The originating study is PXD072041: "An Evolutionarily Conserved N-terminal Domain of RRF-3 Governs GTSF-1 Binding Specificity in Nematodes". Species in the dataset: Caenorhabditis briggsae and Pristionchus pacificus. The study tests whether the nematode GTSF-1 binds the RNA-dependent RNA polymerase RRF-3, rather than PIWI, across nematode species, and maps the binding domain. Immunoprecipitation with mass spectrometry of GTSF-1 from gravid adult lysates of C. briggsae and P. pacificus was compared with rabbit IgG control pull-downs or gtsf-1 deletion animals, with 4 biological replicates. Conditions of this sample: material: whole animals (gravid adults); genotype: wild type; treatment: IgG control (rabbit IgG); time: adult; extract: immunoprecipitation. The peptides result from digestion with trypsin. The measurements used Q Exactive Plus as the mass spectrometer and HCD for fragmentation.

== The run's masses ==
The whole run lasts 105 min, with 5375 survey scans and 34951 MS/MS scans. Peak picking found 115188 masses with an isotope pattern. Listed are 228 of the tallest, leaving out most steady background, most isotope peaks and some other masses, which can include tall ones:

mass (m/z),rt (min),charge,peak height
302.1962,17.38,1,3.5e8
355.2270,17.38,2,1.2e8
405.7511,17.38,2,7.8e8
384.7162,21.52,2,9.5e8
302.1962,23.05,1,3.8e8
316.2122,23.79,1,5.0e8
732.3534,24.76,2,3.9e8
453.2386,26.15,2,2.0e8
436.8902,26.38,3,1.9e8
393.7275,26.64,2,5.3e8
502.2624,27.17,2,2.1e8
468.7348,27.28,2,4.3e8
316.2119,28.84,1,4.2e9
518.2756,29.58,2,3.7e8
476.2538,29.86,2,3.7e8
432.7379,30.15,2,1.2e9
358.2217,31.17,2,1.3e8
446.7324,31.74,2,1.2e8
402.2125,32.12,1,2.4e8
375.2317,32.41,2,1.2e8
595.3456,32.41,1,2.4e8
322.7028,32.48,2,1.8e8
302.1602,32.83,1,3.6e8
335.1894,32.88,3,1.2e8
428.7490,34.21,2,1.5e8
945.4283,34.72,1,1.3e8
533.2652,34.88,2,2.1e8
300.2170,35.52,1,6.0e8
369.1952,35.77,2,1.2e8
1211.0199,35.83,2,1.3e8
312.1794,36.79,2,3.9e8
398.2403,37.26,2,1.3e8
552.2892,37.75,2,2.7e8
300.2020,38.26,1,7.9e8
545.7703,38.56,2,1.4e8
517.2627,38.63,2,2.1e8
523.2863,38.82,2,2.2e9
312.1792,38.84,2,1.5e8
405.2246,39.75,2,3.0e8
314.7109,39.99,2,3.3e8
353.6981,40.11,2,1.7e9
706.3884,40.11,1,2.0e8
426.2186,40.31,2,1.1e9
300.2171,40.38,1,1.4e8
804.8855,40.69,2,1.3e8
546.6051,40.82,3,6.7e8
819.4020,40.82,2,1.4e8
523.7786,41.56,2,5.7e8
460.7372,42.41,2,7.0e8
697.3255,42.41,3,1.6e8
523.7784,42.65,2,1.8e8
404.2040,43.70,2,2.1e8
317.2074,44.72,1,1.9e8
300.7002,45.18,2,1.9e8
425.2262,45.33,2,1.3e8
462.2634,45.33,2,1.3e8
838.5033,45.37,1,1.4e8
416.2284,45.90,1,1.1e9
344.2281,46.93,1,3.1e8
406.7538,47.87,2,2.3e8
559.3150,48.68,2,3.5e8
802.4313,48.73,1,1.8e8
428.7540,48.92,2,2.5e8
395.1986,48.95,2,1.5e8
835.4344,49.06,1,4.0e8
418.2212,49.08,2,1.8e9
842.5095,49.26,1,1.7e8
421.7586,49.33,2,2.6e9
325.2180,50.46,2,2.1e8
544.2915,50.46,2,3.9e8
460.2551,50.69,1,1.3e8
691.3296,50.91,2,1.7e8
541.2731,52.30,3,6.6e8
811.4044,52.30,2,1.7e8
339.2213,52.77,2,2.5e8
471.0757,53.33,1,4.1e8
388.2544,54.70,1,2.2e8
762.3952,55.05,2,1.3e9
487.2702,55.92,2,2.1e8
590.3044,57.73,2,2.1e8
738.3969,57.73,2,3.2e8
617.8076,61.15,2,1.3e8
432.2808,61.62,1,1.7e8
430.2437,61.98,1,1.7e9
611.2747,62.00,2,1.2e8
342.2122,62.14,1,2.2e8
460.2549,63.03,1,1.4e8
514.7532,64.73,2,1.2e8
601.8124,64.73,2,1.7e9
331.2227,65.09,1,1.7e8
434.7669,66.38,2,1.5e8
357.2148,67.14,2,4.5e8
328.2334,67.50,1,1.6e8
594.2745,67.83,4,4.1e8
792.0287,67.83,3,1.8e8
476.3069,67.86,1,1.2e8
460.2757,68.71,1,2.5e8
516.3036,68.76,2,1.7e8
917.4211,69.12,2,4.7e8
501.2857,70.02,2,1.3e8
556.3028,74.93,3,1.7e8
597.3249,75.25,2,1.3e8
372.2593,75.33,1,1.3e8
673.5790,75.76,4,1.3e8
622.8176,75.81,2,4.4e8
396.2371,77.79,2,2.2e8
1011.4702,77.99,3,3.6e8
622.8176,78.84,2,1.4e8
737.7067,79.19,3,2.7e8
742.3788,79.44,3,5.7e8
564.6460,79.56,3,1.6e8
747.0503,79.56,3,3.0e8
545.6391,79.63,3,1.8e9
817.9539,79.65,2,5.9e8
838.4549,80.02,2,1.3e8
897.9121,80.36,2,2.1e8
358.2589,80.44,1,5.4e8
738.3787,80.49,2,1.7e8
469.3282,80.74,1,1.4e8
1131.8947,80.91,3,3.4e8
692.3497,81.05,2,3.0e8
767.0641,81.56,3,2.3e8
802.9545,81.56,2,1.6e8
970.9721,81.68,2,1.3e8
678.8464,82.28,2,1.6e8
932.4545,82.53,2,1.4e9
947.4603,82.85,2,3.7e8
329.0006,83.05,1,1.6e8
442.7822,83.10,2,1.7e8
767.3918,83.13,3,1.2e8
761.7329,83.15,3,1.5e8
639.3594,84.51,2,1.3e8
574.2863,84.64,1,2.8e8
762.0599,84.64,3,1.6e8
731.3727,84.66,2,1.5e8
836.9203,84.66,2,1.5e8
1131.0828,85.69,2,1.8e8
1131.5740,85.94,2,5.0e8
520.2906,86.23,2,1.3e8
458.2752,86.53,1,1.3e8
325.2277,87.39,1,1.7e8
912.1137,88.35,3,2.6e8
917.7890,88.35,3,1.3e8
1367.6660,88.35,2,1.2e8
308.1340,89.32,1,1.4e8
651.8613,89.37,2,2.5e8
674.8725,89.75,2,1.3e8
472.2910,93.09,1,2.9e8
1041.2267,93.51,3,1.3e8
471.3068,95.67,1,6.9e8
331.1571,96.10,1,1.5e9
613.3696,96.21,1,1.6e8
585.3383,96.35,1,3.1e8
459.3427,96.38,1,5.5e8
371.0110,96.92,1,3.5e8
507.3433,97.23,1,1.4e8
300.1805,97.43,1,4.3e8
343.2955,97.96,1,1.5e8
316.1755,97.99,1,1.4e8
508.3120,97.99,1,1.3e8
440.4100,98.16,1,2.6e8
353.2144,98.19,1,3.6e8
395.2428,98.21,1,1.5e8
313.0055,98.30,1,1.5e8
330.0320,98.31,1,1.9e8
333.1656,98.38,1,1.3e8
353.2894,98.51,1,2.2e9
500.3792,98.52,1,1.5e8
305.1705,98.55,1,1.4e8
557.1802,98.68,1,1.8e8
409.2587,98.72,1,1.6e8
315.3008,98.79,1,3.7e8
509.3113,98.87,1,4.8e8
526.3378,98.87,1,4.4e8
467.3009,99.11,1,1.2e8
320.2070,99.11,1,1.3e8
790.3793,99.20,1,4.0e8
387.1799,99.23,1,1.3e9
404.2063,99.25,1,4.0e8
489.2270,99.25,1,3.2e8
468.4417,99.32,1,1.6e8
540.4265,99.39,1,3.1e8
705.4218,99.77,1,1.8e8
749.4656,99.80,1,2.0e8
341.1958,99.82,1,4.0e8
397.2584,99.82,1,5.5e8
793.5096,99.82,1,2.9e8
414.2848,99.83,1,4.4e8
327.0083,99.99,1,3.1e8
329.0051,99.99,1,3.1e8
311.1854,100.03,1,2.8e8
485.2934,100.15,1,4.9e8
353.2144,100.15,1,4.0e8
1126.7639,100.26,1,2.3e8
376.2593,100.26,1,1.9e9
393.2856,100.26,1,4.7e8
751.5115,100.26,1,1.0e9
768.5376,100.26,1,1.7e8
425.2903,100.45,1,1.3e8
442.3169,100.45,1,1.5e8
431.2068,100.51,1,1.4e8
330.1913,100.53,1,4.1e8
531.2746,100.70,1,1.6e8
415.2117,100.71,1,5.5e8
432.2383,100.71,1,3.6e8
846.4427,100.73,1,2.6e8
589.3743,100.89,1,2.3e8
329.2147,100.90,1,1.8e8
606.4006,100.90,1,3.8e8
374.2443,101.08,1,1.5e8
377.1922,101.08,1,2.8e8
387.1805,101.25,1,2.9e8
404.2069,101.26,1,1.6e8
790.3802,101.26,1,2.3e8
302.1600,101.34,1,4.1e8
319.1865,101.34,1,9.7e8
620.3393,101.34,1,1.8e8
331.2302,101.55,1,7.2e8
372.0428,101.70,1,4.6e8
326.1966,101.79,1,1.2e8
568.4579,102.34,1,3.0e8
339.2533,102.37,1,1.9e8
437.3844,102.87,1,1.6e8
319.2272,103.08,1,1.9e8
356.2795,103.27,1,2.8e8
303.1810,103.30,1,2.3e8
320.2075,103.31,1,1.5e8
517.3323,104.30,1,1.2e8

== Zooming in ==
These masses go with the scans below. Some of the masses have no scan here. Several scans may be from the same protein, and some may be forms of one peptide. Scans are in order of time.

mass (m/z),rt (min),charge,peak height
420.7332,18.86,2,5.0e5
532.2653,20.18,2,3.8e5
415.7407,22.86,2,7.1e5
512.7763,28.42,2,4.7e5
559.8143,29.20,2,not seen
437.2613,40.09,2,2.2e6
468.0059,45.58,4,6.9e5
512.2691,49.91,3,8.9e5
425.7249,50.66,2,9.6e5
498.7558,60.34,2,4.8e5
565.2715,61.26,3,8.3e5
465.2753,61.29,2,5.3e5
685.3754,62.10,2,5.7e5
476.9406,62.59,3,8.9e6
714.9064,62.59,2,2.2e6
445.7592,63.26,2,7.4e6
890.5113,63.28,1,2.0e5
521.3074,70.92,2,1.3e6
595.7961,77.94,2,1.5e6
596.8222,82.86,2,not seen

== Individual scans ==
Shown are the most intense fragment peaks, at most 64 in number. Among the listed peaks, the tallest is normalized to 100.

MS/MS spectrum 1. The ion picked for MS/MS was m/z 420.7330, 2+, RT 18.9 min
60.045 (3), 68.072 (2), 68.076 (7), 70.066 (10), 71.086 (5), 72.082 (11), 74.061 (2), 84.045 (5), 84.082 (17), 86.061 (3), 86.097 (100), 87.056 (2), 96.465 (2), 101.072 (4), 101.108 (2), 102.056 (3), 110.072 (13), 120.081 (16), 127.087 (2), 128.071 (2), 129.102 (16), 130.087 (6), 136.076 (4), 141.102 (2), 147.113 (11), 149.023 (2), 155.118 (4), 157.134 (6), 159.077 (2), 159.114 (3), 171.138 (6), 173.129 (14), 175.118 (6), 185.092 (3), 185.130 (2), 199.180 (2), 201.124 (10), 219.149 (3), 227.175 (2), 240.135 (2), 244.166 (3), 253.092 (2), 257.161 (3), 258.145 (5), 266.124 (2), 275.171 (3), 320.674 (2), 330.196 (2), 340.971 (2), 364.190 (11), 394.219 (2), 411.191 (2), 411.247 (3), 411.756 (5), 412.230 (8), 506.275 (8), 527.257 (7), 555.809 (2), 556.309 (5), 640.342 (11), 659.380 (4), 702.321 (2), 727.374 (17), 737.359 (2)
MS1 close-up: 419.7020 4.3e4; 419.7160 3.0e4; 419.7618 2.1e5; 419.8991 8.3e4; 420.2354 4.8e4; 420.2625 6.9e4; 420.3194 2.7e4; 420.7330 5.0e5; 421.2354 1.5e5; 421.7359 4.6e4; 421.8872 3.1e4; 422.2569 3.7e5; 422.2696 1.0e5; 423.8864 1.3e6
Rank 1: LSIDHQK
Certainty: 99%
Runners-up: none found
Protein: Phenylalanine--tRNA ligase alpha subunit (WBGene00116829, A0A2A6D0F1, Pristionchus pacificus)
What each peak is: 147.113: y1, 275.171: y2, 412.230: y3, 527.257: y4, 640.342: y5, 320.674: y5 2+, 727.374: y6, 364.190: y6 2+, 201.124: b2, 129.102: y1-H2O, 130.087: y1-NH3, 257.161: y2-H2O, 258.145: y2-NH3, 394.219: y3-H2O, 173.129: a2, 253.092: internal-DH, 266.124: internal-HQ, 60.045: imm S, 84.045: imm Q-NH3, 84.082: imm K-NH3, 86.097: imm L/I, 101.072: imm Q, 101.108: imm K, 110.072: imm H

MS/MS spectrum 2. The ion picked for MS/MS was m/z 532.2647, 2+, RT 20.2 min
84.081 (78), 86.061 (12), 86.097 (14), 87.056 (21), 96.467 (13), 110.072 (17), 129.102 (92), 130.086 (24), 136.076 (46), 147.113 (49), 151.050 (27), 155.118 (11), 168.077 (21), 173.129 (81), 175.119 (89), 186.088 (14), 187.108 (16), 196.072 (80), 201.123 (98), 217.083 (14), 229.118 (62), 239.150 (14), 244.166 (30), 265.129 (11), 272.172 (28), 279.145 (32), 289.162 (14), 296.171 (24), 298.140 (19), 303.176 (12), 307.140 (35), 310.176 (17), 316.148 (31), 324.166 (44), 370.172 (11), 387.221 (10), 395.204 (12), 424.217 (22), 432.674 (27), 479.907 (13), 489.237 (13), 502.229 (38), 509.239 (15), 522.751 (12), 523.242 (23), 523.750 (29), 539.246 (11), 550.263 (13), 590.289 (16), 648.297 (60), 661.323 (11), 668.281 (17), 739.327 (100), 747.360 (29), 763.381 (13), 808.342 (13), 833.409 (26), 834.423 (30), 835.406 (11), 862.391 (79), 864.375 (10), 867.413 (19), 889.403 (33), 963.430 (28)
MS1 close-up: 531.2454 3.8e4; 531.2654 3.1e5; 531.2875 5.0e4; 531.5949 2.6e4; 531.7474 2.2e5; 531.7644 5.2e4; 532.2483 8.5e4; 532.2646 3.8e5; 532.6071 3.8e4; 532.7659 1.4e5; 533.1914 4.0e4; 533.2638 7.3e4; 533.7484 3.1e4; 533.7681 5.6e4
Rank 1: VTDVSEEQR selected as M+1
Certainty: 90%
Runners-up: none found
Protein: Uncharacterized protein (WBGene00284203, A0A2A6BR44, Pristionchus pacificus)
What each peak is: 175.119: y1, 303.176: y2, 648.297: y5, 747.360: y6, 862.391: y7, 963.430: y8, 201.123: b2, 316.148: b3, 298.140: b3-H2O, 173.129: a2, 522.751: p-H2O 2+, 523.242: p-NH3 2+

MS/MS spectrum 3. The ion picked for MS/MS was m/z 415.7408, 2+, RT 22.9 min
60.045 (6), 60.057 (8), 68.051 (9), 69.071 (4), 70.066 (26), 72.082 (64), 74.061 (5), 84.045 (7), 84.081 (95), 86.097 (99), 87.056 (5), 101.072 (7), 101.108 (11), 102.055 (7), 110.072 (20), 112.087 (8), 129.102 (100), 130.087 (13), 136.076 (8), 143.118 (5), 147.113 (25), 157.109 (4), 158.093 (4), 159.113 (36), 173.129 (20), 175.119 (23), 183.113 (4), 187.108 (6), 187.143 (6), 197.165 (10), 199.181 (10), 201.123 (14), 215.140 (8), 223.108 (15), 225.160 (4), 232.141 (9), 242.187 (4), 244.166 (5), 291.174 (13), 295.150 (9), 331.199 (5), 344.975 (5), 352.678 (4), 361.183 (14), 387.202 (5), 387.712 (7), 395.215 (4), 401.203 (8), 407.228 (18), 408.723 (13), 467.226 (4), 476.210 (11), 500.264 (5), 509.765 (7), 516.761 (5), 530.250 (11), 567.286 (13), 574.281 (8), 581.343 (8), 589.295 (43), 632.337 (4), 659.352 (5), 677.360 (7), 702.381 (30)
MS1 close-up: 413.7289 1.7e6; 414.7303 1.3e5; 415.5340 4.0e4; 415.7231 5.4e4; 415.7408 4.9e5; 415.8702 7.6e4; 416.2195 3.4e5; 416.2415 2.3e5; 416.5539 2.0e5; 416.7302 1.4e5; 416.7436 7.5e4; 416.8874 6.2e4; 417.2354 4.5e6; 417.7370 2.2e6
Rank 1: KILDEGR
Certainty: 99%
Runners-up: none found
Protein: leucine--tRNA ligase (lars-2, A8XE78, Caenorhabditis briggsae)
What each peak is: 175.119: y1, 232.141: y2, 361.183: y3, 476.210: y4, 589.295: y5, 295.150: y5 2+, 702.381: y6, 242.187: b2, 157.109: y1-H2O, 158.093: y1-NH3, 225.160: b2-NH3, 101.108: a1, 407.228: p-NH3 2+, 84.045: imm E-H2O, 84.081: imm K-NH3, 86.097: imm L/I, 102.055: imm E, 112.087: imm R-NH3

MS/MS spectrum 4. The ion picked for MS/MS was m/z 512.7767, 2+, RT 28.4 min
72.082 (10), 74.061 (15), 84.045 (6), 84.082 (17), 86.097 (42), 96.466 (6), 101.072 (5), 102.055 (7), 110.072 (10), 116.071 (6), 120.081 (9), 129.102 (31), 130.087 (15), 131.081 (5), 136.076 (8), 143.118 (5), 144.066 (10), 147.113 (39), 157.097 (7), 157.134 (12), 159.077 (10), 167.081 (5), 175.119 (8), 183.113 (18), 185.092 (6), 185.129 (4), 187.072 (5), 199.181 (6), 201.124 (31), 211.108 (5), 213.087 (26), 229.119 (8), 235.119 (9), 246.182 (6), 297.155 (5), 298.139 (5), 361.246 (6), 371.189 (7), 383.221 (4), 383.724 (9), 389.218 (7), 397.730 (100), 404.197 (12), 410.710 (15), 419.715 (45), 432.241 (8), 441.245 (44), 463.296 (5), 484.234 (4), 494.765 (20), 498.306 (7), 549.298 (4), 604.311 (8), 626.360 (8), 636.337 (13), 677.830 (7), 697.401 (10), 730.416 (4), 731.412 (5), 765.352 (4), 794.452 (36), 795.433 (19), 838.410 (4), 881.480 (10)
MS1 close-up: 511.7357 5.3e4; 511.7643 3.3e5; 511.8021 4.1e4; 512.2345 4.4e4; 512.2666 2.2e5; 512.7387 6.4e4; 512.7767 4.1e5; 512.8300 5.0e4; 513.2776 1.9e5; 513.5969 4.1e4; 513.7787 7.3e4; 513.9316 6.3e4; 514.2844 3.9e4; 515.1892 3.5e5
Rank 1: [Acetyl]-TSPAQHTLK
Certainty: 99%
Runners-up: none found
Protein: Uncharacterized protein (WBGene00284203, A0A2A6BR44, Pristionchus pacificus)
What each peak is: 147.113: y1, 361.246: y3, 498.306: y4, 626.360: y5, 697.401: y6, 794.452: y7, 397.730: y7 2+, 881.480: y8, 441.245: y8 2+, 144.066: b1, 765.352: b7, 129.102: y1-H2O, 130.087: y1-NH3, 389.218: y7-NH3 2+, 432.241: y8-H2O 2+, 213.087: b2-H2O, 116.071: a1, 157.097: internal-SP-CO, 167.081: internal-SP-H2O, 185.092: internal-SP, 297.155: internal-PAQ, 74.061: imm T, 84.045: imm Q-NH3, 84.082: imm K-NH3, 86.097: imm L/I, 101.072: imm Q, 110.072: imm H

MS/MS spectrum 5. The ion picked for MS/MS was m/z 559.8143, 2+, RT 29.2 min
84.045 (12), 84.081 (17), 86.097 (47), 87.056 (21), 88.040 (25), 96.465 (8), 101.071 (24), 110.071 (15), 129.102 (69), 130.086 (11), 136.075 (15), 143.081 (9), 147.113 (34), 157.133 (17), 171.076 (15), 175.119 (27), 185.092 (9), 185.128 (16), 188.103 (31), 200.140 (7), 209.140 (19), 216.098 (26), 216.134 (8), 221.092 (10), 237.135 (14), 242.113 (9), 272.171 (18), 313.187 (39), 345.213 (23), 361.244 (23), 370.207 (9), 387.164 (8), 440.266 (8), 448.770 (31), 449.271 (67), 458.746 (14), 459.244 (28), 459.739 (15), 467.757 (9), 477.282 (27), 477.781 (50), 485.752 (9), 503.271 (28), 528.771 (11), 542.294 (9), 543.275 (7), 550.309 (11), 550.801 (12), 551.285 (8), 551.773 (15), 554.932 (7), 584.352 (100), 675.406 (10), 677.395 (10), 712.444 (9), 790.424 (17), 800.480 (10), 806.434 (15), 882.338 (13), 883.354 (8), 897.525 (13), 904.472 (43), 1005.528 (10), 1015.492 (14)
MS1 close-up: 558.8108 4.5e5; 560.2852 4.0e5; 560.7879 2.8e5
Rank 1: LAQEGFKPTK
Certainty: 85%
Runners-up: none found
Protein: Phenylalanine--tRNA ligase alpha subunit (WBGene00116829, A0A2A6D0F1, Pristionchus pacificus)
What each peak is: 147.113: y1, 345.213: y3, 677.395: y6, 806.434: y7, 467.757: y8 2+, 1005.528: y9, 503.271: y9 2+, 185.128: b2, 313.187: b3, 129.102: y1-H2O, 130.086: y1-NH3, 458.746: y8-H2O 2+, 459.244: y8-NH3 2+, 157.133: a2, 550.801: p-H2O 2+, 84.045: imm E-H2O, 84.081: imm K-NH3, 86.097: imm L/I, 101.071: imm Q

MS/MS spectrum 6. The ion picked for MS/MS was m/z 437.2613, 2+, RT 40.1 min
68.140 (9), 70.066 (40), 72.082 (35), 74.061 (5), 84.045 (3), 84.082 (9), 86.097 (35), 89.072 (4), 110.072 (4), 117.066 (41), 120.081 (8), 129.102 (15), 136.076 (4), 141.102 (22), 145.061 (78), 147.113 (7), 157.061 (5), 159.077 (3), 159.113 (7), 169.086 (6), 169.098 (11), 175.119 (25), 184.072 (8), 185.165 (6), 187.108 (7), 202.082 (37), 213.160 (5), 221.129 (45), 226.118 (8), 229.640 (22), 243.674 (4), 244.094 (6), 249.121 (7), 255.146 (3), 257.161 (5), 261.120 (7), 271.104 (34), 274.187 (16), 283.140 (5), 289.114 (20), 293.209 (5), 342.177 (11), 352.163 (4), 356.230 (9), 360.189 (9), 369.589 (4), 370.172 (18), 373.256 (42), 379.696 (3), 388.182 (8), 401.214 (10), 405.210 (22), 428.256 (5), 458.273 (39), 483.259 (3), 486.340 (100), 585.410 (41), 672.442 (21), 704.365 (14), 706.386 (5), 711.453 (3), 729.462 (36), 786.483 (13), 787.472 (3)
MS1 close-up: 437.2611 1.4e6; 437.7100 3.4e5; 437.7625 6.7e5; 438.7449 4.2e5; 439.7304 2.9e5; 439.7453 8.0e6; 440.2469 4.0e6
Rank 1: SGGSVIVVR
Certainty: 99%
Runners-up: none found
Protein: Phenylalanine--tRNA ligase alpha subunit (WBGene00116829, A0A2A6D0F1, Pristionchus pacificus)
What each peak is: 175.119: y1, 274.187: y2, 373.256: y3, 486.340: y4, 243.674: y4 2+, 585.410: y5, 293.209: y5 2+, 672.442: y6, 729.462: y7, 786.483: y8, 145.061: b2, 202.082: b3, 289.114: b4, 388.182: b5, 257.161: y2-NH3, 356.230: y3-NH3, 711.453: y7-H2O, 184.072: b3-H2O, 271.104: b4-H2O, 370.172: b5-H2O, 483.259: b6-H2O, 117.066: a2, 261.120: a4, 360.189: a5, 428.256: p-H2O 2+, 159.113: internal-SV-CO, 169.098: internal-SV-H2O, 185.165: internal-VI-CO, 187.108: internal-SV, 213.160: internal-VI, 72.082: imm V, 86.097: imm L/I

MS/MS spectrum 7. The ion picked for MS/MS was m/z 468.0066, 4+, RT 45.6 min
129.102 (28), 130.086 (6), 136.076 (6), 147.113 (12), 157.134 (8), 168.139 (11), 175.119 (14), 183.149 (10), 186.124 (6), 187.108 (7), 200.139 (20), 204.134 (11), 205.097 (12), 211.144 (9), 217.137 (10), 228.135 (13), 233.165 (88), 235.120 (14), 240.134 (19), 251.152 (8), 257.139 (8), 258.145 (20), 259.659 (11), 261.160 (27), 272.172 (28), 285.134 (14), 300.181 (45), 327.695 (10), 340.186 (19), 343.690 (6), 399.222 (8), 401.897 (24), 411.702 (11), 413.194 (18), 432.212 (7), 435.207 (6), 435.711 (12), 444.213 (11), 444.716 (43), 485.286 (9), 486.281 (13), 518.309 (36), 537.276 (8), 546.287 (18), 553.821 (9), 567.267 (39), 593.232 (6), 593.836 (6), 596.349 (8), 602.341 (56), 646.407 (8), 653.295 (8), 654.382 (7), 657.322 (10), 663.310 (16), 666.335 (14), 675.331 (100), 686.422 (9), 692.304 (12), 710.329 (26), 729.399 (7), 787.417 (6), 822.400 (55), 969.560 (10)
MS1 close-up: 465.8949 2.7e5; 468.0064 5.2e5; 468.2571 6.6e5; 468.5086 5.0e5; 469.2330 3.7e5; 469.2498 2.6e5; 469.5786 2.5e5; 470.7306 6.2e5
Rank 1: HFGAPGVPHSHVKPFVR
Certainty: 99%
Runners-up: none found
Protein: Large ribosomal subunit protein eL18 (WBGene00106753, A0A2A6CC28, Pristionchus pacificus)
What each peak is: 175.119: y1, 518.309: y4, 259.659: y4 2+, 646.407: y5, 969.560: y8, 485.286: y8 2+, 553.821: y9 2+, 602.341: y10 2+, 401.897: y10 3+, 486.281: y13 3+, 285.134: b2, 413.194: b4, 567.267: b6, 666.335: b7, 593.836: y10-NH3 2+, 257.139: a2

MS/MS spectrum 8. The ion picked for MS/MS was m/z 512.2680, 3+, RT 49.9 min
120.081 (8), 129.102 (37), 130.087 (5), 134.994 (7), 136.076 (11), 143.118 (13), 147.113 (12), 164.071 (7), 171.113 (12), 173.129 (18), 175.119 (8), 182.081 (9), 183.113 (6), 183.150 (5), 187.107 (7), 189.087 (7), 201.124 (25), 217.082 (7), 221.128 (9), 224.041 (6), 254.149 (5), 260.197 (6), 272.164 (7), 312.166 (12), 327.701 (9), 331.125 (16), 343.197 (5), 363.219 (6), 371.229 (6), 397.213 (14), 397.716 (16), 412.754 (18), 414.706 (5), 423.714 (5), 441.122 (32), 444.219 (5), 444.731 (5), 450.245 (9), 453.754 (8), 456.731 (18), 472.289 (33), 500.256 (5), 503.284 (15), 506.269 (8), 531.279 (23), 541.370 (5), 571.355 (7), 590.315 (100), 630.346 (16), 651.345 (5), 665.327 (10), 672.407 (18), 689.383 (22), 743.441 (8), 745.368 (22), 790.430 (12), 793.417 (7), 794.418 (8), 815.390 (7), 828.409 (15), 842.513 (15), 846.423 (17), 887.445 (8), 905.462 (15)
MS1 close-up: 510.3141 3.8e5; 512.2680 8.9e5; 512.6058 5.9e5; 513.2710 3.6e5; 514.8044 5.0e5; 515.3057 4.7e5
Rank 1: KVDSTVDTVSDQLK
Certainty: 90%
Runners-up: none found
Protein: Phenylalanine--tRNA ligase alpha subunit (WBGene00116829, A0A2A6D0F1, Pristionchus pacificus)
What each peak is: 147.113: y1, 260.197: y2, 503.284: y4, 590.315: y5, 689.383: y6, 790.430: y7, 905.462: y8, 343.197: b3, 531.279: b5, 630.346: b6, 745.368: b7, 846.423: b8, 423.714: b8 2+, 129.102: y1-H2O, 130.087: y1-NH3, 371.229: y3-NH3, 887.445: y8-H2O, 828.409: b8-H2O, 414.706: b8-H2O 2+, 506.269: p-H2O 3+, 331.125: internal-SDQ

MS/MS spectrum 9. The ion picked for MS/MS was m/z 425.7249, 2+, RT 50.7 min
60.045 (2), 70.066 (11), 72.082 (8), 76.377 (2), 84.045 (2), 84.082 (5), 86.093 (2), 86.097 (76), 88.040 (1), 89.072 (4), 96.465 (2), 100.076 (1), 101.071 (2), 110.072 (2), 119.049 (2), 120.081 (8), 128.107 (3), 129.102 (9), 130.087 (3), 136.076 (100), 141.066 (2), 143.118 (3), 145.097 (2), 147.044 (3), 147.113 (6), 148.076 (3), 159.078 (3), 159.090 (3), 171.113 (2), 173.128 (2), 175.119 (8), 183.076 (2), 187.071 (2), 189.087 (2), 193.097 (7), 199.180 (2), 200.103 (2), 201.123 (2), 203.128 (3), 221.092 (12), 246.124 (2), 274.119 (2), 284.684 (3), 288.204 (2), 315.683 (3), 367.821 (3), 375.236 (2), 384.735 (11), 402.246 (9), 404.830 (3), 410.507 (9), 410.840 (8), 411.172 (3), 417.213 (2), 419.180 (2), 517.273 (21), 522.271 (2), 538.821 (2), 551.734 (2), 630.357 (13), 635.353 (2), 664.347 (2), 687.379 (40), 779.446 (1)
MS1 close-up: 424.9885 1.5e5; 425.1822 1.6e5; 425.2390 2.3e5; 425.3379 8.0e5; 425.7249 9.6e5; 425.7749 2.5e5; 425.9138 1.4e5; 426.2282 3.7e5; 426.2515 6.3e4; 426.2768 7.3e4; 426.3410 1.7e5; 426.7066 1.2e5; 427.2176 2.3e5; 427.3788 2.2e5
Rank 1: YGIDNIR
Certainty: 99%
Runners-up: none found
Protein: Phenylalanine--tRNA ligase alpha subunit (WBGene00116829, A0A2A6D0F1, Pristionchus pacificus)
What each peak is: 175.119: y1, 288.204: y2, 402.246: y3, 517.273: y4, 630.357: y5, 315.683: y5 2+, 687.379: y6, 221.092: b2, 193.097: a2, 417.213: p-NH3 2+, 143.118: internal-GI-CO, 171.113: internal-GI, 86.097: imm L/I, 88.040: imm D, 136.076: imm Y

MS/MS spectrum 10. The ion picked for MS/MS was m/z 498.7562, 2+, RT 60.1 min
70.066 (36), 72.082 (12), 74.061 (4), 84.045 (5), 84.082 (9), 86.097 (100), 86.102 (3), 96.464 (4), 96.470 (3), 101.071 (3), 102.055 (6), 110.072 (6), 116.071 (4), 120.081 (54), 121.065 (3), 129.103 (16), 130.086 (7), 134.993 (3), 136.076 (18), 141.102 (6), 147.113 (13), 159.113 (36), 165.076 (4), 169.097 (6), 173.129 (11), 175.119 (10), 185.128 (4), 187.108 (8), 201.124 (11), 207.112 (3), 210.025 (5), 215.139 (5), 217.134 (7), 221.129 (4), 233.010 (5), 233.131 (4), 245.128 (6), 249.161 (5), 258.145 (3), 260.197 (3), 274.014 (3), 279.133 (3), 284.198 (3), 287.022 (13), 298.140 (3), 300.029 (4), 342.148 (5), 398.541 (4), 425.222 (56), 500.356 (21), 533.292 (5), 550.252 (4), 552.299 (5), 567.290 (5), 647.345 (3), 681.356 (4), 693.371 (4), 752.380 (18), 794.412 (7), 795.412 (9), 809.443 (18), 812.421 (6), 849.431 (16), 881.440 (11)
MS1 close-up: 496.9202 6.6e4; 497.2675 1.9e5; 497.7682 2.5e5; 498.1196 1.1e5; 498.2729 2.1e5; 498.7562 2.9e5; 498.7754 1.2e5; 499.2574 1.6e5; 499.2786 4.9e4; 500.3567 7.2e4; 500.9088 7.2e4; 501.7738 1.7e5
Rank 1: FPAEYLEK
Certainty: 98%
Runners-up: none found
Protein: Phenylalanine--tRNA ligase alpha subunit (WBGene00116829, A0A2A6D0F1, Pristionchus pacificus)
What each peak is: 147.113: y1, 552.299: y4, 681.356: y5, 752.380: y6, 849.431: y7, 425.222: y7 2+, 245.128: b2, 129.103: y1-H2O, 130.086: y1-NH3, 258.145: y2-H2O, 217.134: a2, 141.102: internal-PA-CO, 169.097: internal-PA, 298.140: internal-PAE, 70.066: imm P, 84.045: imm E-H2O, 84.082: imm K-NH3, 86.097: imm L/I, 102.055: imm E, 120.081: imm F, 136.076: imm Y

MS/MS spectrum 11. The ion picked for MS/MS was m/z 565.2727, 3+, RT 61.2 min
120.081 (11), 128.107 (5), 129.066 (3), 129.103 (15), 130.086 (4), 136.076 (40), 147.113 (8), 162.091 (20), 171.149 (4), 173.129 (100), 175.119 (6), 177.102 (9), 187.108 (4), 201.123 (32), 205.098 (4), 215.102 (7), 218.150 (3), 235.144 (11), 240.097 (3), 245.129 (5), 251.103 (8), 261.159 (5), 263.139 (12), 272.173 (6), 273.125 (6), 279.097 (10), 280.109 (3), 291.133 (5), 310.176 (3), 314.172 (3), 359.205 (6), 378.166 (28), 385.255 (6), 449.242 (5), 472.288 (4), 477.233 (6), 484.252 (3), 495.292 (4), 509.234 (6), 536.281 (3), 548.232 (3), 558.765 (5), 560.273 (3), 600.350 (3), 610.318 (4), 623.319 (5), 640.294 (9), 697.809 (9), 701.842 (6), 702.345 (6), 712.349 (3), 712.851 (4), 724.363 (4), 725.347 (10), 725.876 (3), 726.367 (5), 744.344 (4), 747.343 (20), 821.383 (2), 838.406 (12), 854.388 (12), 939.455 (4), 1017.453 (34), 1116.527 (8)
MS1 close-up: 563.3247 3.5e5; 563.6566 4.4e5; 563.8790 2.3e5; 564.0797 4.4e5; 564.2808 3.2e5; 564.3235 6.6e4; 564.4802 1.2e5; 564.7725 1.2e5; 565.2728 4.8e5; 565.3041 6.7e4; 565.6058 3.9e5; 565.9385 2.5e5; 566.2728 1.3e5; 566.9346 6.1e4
Rank 1: TVVDYVYEDDGKYK
Certainty: 99%
Runners-up: none found
Protein: Eukaryotic translation initiation factor 3 subunit G (WBGene00114778, A0A2A6CJ24, Pristionchus pacificus)
What each peak is: 147.113: y1, 310.176: y2, 495.292: y4, 610.318: y5, 725.347: y6, 854.388: y7, 1017.453: y8, 509.234: y8 2+, 1116.527: y9, 558.765: y9 2+, 640.294: y10 2+, 697.809: y11 2+, 747.343: y12 2+, 201.123: b2, 129.103: y1-H2O, 130.086: y1-NH3, 560.273: b5-H2O, 173.129: a2, 187.108: internal-VD-CO, 215.102: internal-VD, 235.144: internal-YV-CO, 251.103: internal-DY-CO, 263.139: internal-YV, 279.097: internal-DY, 314.172: internal-VVD, 378.166: internal-VDY, 477.233: internal-VVDY, 136.076: imm Y

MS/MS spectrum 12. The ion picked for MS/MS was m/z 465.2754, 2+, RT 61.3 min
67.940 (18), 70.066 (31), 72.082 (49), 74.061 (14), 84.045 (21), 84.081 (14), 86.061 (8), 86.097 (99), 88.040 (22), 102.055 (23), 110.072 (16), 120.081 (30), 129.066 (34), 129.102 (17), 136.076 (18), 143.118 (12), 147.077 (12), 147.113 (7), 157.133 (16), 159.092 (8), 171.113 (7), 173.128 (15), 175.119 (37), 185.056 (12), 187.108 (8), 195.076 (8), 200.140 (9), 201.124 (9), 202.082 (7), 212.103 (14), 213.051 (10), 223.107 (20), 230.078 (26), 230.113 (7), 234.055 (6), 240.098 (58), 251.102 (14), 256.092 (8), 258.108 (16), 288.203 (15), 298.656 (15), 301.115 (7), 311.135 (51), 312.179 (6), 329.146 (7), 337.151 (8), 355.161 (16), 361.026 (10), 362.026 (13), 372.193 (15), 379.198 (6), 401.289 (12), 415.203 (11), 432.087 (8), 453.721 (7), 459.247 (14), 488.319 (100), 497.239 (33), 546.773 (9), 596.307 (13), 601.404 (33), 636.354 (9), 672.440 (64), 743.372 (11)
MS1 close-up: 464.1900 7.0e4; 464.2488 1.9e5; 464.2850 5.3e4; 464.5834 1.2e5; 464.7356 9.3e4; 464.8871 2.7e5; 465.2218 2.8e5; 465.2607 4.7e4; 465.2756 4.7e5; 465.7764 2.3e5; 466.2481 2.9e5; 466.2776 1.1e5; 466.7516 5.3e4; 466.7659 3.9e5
Rank 1: EQAISILR
Certainty: 50%
Runners-up: EQAISLLR, probability 50%
Protein: Mpz-1 (WBGene00113513, A0A2A6CYD1, Pristionchus pacificus)
What each peak is (first sequence): 175.119: y1, 288.203: y2, 401.289: y3, 488.319: y4, 601.404: y5, 672.440: y6, 258.108: b2, 329.146: b3, 240.098: b2-H2O, 311.135: b3-H2O, 102.055: a1, 230.113: a2, 173.128: internal-IS-CO, 201.124: internal-IS, 84.045: imm E-H2O, 86.097: imm L/I
Further peaks fit a co-eluting peptide: DNAVSYFHFHR (3+), giving 230.078: b2, 301.115: b3, 312.179: y2, 459.247: y3, 596.307: y4, 743.372: y5

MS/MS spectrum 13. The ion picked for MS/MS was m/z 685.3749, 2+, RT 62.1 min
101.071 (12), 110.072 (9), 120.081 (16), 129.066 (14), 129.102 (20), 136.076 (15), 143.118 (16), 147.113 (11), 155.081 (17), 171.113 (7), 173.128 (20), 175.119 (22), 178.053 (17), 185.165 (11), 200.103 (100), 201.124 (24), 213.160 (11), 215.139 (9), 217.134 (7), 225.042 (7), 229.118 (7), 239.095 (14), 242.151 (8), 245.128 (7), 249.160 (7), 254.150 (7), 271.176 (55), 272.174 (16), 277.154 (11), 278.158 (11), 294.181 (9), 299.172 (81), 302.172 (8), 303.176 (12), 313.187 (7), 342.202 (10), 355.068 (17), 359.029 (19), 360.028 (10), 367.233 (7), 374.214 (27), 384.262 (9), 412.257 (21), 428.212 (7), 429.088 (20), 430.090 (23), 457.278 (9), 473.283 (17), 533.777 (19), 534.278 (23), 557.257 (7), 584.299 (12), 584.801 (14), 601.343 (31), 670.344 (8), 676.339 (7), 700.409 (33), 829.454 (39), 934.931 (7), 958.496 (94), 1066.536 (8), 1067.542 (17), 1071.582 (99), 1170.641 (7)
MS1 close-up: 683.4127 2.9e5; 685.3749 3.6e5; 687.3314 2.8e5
Rank 1: GAAVIEEVQVAQR
Certainty: 99%
Runners-up: none found
Protein: Uncharacterized protein (WBGene00284203, A0A2A6BR44, Pristionchus pacificus)
What each peak is: 175.119: y1, 303.176: y2, 374.214: y3, 473.283: y4, 601.343: y5, 700.409: y6, 829.454: y7, 958.496: y8, 1071.582: y9, 1170.641: y10, 129.066: b2, 200.103: b3, 299.172: b4, 412.257: b5, 670.344: b7, 101.071: a2, 271.176: a4, 384.262: a5, 143.118: internal-AV-CO, 171.113: internal-AV, 185.165: internal-VI-CO, 201.124: internal-EV-CO, 213.160: internal-VI, 229.118: internal-EV, 242.151: internal-AAV, 342.202: internal-VIE

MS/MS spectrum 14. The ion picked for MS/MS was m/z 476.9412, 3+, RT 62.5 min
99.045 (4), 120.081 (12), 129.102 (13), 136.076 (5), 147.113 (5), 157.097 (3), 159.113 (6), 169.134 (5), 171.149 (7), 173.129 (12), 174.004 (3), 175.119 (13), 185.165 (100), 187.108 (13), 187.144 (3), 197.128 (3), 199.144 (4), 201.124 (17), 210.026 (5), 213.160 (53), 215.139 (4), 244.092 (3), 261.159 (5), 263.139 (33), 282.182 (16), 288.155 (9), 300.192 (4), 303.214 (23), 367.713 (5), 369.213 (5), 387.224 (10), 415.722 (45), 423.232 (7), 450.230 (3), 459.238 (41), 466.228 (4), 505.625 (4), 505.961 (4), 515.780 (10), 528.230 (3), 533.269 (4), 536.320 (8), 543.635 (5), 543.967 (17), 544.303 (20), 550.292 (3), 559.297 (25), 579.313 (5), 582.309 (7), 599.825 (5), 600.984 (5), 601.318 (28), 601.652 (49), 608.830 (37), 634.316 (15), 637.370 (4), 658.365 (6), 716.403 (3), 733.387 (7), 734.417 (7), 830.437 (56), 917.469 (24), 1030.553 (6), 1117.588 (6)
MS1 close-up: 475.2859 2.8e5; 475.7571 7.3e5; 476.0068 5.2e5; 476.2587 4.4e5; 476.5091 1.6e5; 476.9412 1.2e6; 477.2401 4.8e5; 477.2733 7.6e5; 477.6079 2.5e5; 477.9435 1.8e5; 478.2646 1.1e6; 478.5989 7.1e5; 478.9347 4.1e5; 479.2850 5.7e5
Rank 1: IVVSLSPVTDDKR
Certainty: 99%
Runners-up: none found
Protein: Large ribosomal subunit protein eL18 (WBGene00106753, A0A2A6CC28, Pristionchus pacificus)
What each peak is: 175.119: y1, 303.214: y2, 533.269: y4, 634.316: y5, 733.387: y6, 830.437: y7, 415.722: y7 2+, 917.469: y8, 459.238: y8 2+, 1030.553: y9, 515.780: y9 2+, 1117.588: y10, 559.297: y10 2+, 608.830: y11 2+, 658.365: y12 2+, 213.160: b2, 450.230: y8-H2O 2+, 550.292: y10-H2O 2+, 599.825: y11-H2O 2+, 185.165: a2, 159.113: internal-VS-CO, 169.134: internal-PV-CO, 171.149: internal-VV-CO, 173.129: internal-SL-CO, 187.108: internal-VS, 197.128: internal-PV, 199.144: internal-VV, 201.124: internal-SL, 282.182: internal-VSL-H2O, 288.155: internal-SLS, 300.192: internal-VSL, 387.224: internal-VSLS, 528.230: internal-PVTDD

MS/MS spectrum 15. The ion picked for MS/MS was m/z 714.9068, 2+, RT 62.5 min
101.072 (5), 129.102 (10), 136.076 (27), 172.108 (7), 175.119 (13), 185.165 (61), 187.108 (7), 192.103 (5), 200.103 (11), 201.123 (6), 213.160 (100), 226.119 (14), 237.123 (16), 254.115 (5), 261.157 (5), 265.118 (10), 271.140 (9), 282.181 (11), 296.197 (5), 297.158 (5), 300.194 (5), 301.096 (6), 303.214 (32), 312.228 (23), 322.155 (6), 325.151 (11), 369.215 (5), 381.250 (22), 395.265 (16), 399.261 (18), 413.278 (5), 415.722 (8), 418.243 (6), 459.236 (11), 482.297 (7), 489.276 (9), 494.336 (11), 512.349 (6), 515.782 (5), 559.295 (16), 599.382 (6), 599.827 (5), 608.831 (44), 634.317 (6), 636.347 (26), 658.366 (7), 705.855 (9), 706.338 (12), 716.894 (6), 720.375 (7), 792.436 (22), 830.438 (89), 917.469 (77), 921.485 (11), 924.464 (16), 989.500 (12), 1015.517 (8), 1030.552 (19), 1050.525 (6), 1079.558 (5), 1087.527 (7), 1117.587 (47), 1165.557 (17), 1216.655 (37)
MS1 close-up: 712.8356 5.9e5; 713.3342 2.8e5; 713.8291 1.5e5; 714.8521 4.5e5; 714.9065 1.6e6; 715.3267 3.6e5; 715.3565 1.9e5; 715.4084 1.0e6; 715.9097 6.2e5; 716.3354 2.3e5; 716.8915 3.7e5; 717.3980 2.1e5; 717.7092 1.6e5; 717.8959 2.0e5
Same neutral mass as scan 14, at another charge and at about the same time. Shared peaks include scan 14's y8, y8 2+, y9, y9 2+, y10, y10 2+, y11 2+ and y12 2+.
Rank 1: IVVSLSPVTDDKR
Certainty: 99%
Runners-up: none found
Protein: Large ribosomal subunit protein eL18 (WBGene00106753, A0A2A6CC28, Pristionchus pacificus)
What each peak is: 175.119: y1, 303.214: y2, 418.243: y3, 634.317: y5, 830.438: y7, 415.722: y7 2+, 917.469: y8, 459.236: y8 2+, 1030.552: y9, 515.782: y9 2+, 1117.587: y10, 559.295: y10 2+, 1216.655: y11, 608.831: y11 2+, 658.366: y12 2+, 213.160: b2, 312.228: b3, 399.261: b4, 512.349: b5, 599.382: b6, 599.827: y11-H2O 2+, 381.250: b4-H2O, 494.336: b5-H2O, 185.165: a2, 187.108: internal-VS, 201.123: internal-SL, 282.181: internal-VSL-H2O, 300.194: internal-VSL

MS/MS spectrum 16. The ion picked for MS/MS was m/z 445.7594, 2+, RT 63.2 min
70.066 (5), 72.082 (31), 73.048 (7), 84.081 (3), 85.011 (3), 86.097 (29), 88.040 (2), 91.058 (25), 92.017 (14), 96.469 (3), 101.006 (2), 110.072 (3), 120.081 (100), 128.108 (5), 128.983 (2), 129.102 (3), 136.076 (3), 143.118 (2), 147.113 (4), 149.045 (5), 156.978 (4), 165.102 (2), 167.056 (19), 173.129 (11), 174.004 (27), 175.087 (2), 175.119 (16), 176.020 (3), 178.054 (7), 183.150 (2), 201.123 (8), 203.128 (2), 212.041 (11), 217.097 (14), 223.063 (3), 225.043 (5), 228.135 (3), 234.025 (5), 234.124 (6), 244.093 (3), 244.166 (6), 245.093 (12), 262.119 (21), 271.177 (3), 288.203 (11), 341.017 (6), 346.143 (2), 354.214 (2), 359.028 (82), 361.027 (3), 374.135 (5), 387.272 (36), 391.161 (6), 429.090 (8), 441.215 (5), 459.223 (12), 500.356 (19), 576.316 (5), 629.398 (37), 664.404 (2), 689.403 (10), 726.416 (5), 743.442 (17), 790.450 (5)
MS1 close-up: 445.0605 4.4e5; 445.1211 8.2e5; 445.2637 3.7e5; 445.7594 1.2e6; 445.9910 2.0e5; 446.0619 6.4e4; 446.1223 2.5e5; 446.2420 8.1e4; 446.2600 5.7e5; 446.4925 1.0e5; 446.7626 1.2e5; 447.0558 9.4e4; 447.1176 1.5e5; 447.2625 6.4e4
Rank 1: FNEIVLR
Certainty: 99%
Runners-up: none found
Protein: Large ribosomal subunit protein eL18 (WBGene00106753, A0A2A6CC28, Pristionchus pacificus)
What each peak is: 175.119: y1, 288.203: y2, 387.272: y3, 500.356: y4, 629.398: y5, 743.442: y6, 262.119: b2, 391.161: b3, 271.177: y2-NH3, 726.416: y6-NH3, 245.093: b2-NH3, 374.135: b3-NH3, 234.124: a2, 244.093: internal-NE, 72.082: imm V, 86.097: imm L/I, 120.081: imm F

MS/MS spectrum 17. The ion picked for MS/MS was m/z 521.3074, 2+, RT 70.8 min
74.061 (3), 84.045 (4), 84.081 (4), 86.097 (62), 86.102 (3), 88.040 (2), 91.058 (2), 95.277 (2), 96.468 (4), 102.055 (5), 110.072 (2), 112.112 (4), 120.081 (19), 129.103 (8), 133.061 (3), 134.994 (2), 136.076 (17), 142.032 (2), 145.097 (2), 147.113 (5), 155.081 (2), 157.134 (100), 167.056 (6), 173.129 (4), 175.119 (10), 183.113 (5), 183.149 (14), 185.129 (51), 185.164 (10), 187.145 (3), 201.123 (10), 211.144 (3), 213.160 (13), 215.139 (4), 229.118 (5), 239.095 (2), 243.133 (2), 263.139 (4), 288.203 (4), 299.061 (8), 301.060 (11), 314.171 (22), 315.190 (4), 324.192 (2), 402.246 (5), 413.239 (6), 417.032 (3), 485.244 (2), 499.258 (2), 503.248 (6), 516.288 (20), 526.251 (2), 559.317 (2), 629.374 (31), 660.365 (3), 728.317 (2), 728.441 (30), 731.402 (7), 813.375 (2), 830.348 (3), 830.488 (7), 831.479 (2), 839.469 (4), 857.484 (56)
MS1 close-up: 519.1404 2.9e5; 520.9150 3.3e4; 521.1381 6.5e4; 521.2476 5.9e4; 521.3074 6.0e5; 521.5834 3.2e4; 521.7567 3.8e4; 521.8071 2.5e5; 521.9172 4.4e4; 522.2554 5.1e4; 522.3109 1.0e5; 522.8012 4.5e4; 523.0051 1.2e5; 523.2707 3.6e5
Rank 1: AIEVLNNLR
Certainty: 99%
Runners-up: none found
Protein: Eukaryotic translation initiation factor 3 subunit G (WBGene00114778, A0A2A6CJ24, Pristionchus pacificus)
What each peak is: 175.119: y1, 288.203: y2, 402.246: y3, 516.288: y4, 629.374: y5, 315.190: y5 2+, 728.441: y6, 857.484: y7, 185.129: b2, 314.171: b3, 413.239: b4, 499.258: y4-NH3, 839.469: y7-H2O, 157.134: a2, 185.164: internal-VL-CO, 201.123: internal-EV-CO, 213.160: internal-VL, 215.139: internal-IE-CO, 229.118: internal-EV, 243.133: internal-IE, 84.045: imm E-H2O, 86.097: imm L/I, 102.055: imm E

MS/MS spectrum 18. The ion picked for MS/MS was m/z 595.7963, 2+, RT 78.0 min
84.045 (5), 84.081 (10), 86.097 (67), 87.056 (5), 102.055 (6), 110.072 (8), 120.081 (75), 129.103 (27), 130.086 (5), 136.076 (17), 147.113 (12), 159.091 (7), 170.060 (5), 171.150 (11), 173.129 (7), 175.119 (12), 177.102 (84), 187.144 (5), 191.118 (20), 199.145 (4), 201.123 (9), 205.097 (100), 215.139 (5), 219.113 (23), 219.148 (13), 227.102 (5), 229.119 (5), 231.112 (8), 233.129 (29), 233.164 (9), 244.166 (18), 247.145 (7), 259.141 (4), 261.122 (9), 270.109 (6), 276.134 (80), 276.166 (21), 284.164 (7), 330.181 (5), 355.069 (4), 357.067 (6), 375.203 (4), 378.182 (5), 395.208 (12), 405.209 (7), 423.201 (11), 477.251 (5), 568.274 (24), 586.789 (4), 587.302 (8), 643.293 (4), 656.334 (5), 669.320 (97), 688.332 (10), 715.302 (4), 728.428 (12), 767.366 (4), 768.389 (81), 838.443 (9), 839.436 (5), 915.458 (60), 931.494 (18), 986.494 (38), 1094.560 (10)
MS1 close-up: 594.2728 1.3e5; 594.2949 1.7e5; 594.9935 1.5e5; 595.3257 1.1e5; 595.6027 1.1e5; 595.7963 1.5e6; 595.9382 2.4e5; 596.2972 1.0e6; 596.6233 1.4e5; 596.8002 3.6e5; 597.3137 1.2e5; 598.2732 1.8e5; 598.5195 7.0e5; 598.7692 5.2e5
Rank 1: GFAFVTYETR
Certainty: 99%
Runners-up: none found
Protein: Eukaryotic translation initiation factor 3 subunit G (WBGene00114778, A0A2A6CJ24, Pristionchus pacificus)
What each peak is: 175.119: y1, 276.166: y2, 405.209: y3, 568.274: y4, 669.320: y5, 768.389: y6, 915.458: y7, 986.494: y8, 205.097: b2, 276.134: b3, 423.201: b4, 259.141: y2-NH3, 177.102: a2, 395.208: a4, 586.789: p-H2O 2+, 173.129: internal-VT-CO, 191.118: internal-FA-CO, 201.123: internal-VT, 219.113: internal-FA, 219.148: internal-FV-CO, 247.145: internal-FV, 84.045: imm E-H2O, 102.055: imm E, 120.081: imm F, 136.076: imm Y

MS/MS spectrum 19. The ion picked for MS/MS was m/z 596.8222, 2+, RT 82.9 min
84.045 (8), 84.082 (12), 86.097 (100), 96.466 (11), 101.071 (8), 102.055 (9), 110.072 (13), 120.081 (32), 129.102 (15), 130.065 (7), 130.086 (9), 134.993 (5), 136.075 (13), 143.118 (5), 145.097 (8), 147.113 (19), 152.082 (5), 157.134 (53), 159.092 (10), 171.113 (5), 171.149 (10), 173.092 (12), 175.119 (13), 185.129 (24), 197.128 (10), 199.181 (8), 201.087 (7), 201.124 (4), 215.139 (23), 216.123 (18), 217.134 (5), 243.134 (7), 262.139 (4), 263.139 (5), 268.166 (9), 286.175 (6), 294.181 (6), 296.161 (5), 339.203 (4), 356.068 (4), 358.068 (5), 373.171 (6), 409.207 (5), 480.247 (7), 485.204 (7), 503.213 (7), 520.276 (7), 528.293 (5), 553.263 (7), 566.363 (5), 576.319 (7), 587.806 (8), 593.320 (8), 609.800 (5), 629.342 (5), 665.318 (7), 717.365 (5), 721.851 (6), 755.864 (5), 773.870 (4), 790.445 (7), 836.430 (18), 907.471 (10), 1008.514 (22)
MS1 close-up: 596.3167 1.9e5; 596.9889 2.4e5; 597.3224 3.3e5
Rank 1: AITAGWIAFDK
Certainty: 99%
Runners-up: none found
Protein: Phenylalanine--tRNA ligase alpha subunit (WBGene00116829, A0A2A6D0F1, Pristionchus pacificus)
What each peak is: 147.113: y1, 262.139: y2, 409.207: y3, 480.247: y4, 836.430: y7, 907.471: y8, 1008.514: y9, 185.129: b2, 286.175: b3, 129.102: y1-H2O, 130.086: y1-NH3, 268.166: b3-H2O, 339.203: b4-H2O, 157.134: a2, 145.097: internal-TA-CO, 173.092: internal-TA, 197.128: internal-IT-H2O, 215.139: internal-IT, 84.082: imm K-NH3, 86.097: imm L/I, 120.081: imm F, 159.092: imm W

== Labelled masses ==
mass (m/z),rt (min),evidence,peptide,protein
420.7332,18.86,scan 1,LSIDHQK,Phenylalanine--tRNA ligase alpha subunit (A0A2A6D0F1)
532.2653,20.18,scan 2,VTDVSEEQR selected as M+1,Uncharacterized protein (A0A2A6BR44)
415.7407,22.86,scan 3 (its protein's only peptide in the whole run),KILDEGR,lars-2 (rests on one peptide)
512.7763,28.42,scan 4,[Acetyl]-TSPAQHTLK,Uncharacterized protein (A0A2A6BR44)
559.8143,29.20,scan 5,LAQEGFKPTK,Phenylalanine--tRNA ligase alpha subunit (A0A2A6D0F1)
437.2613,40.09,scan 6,SGGSVIVVR,Phenylalanine--tRNA ligase alpha subunit (A0A2A6D0F1)
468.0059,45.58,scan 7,HFGAPGVPHSHVKPFVR,Large ribosomal subunit protein eL18 (A0A2A6CC28)
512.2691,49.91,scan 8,KVDSTVDTVSDQLK,Phenylalanine--tRNA ligase alpha subunit (A0A2A6D0F1)
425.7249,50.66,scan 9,YGIDNIR,Phenylalanine--tRNA ligase alpha subunit (A0A2A6D0F1)
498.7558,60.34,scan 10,FPAEYLEK,Phenylalanine--tRNA ligase alpha subunit (A0A2A6D0F1)
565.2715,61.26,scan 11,TVVDYVYEDDGKYK,Eukaryotic translation initiation factor 3 subunit G (A0A2A6CJ24)
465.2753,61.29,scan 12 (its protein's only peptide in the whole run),EQAISILR (I or L uncertain),Mpz-1 (A0A2A6CYD1) (rests on one peptide)
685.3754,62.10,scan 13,GAAVIEEVQVAQR,Uncharacterized protein (A0A2A6BR44)
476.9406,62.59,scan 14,IVVSLSPVTDDKR,Large ribosomal subunit protein eL18 (A0A2A6CC28)
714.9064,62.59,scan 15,IVVSLSPVTDDKR,Large ribosomal subunit protein eL18 (A0A2A6CC28)
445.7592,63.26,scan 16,FNEIVLR,Large ribosomal subunit protein eL18 (A0A2A6CC28)
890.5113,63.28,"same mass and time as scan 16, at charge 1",FNEIVLR,Large ribosomal subunit protein eL18 (A0A2A6CC28)
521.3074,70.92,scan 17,AIEVLNNLR,Eukaryotic translation initiation factor 3 subunit G (A0A2A6CJ24)
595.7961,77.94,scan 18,GFAFVTYETR,Eukaryotic translation initiation factor 3 subunit G (A0A2A6CJ24)
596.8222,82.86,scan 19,AITAGWIAFDK,Phenylalanine--tRNA ligase alpha subunit (A0A2A6D0F1)

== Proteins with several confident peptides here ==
- Scans 1, 5, 6, 8, 9, 10 and 19: 7 peptides of Phenylalanine--tRNA ligase alpha subunit (WBGene00116829, A0A2A6D0F1, Pristionchus pacificus). These scans cover residues 677-683, 755-788, 935-942, 986-995 and 1089-1095 of its 1118 residues.
- Scans 2, 4 and 13: 3 peptides of Uncharacterized protein (WBGene00284203, A0A2A6BR44, Pristionchus pacificus). These scans cover residues 2-10, 59-71 and 564-572 of its 620 residues.
- Scans 7, 14, 15 and 16: 3 peptides of Large ribosomal subunit protein eL18 (WBGene00106753, A0A2A6CC28, Pristionchus pacificus). These scans cover residues 43-49, 79-91 and 130-146 of its 166 residues.
- Scans 11, 17 and 18: 3 peptides of Eukaryotic translation initiation factor 3 subunit G (WBGene00114778, A0A2A6CJ24, Pristionchus pacificus). These scans cover residues 39-52, 234-243 and 249-257 of its 919 residues.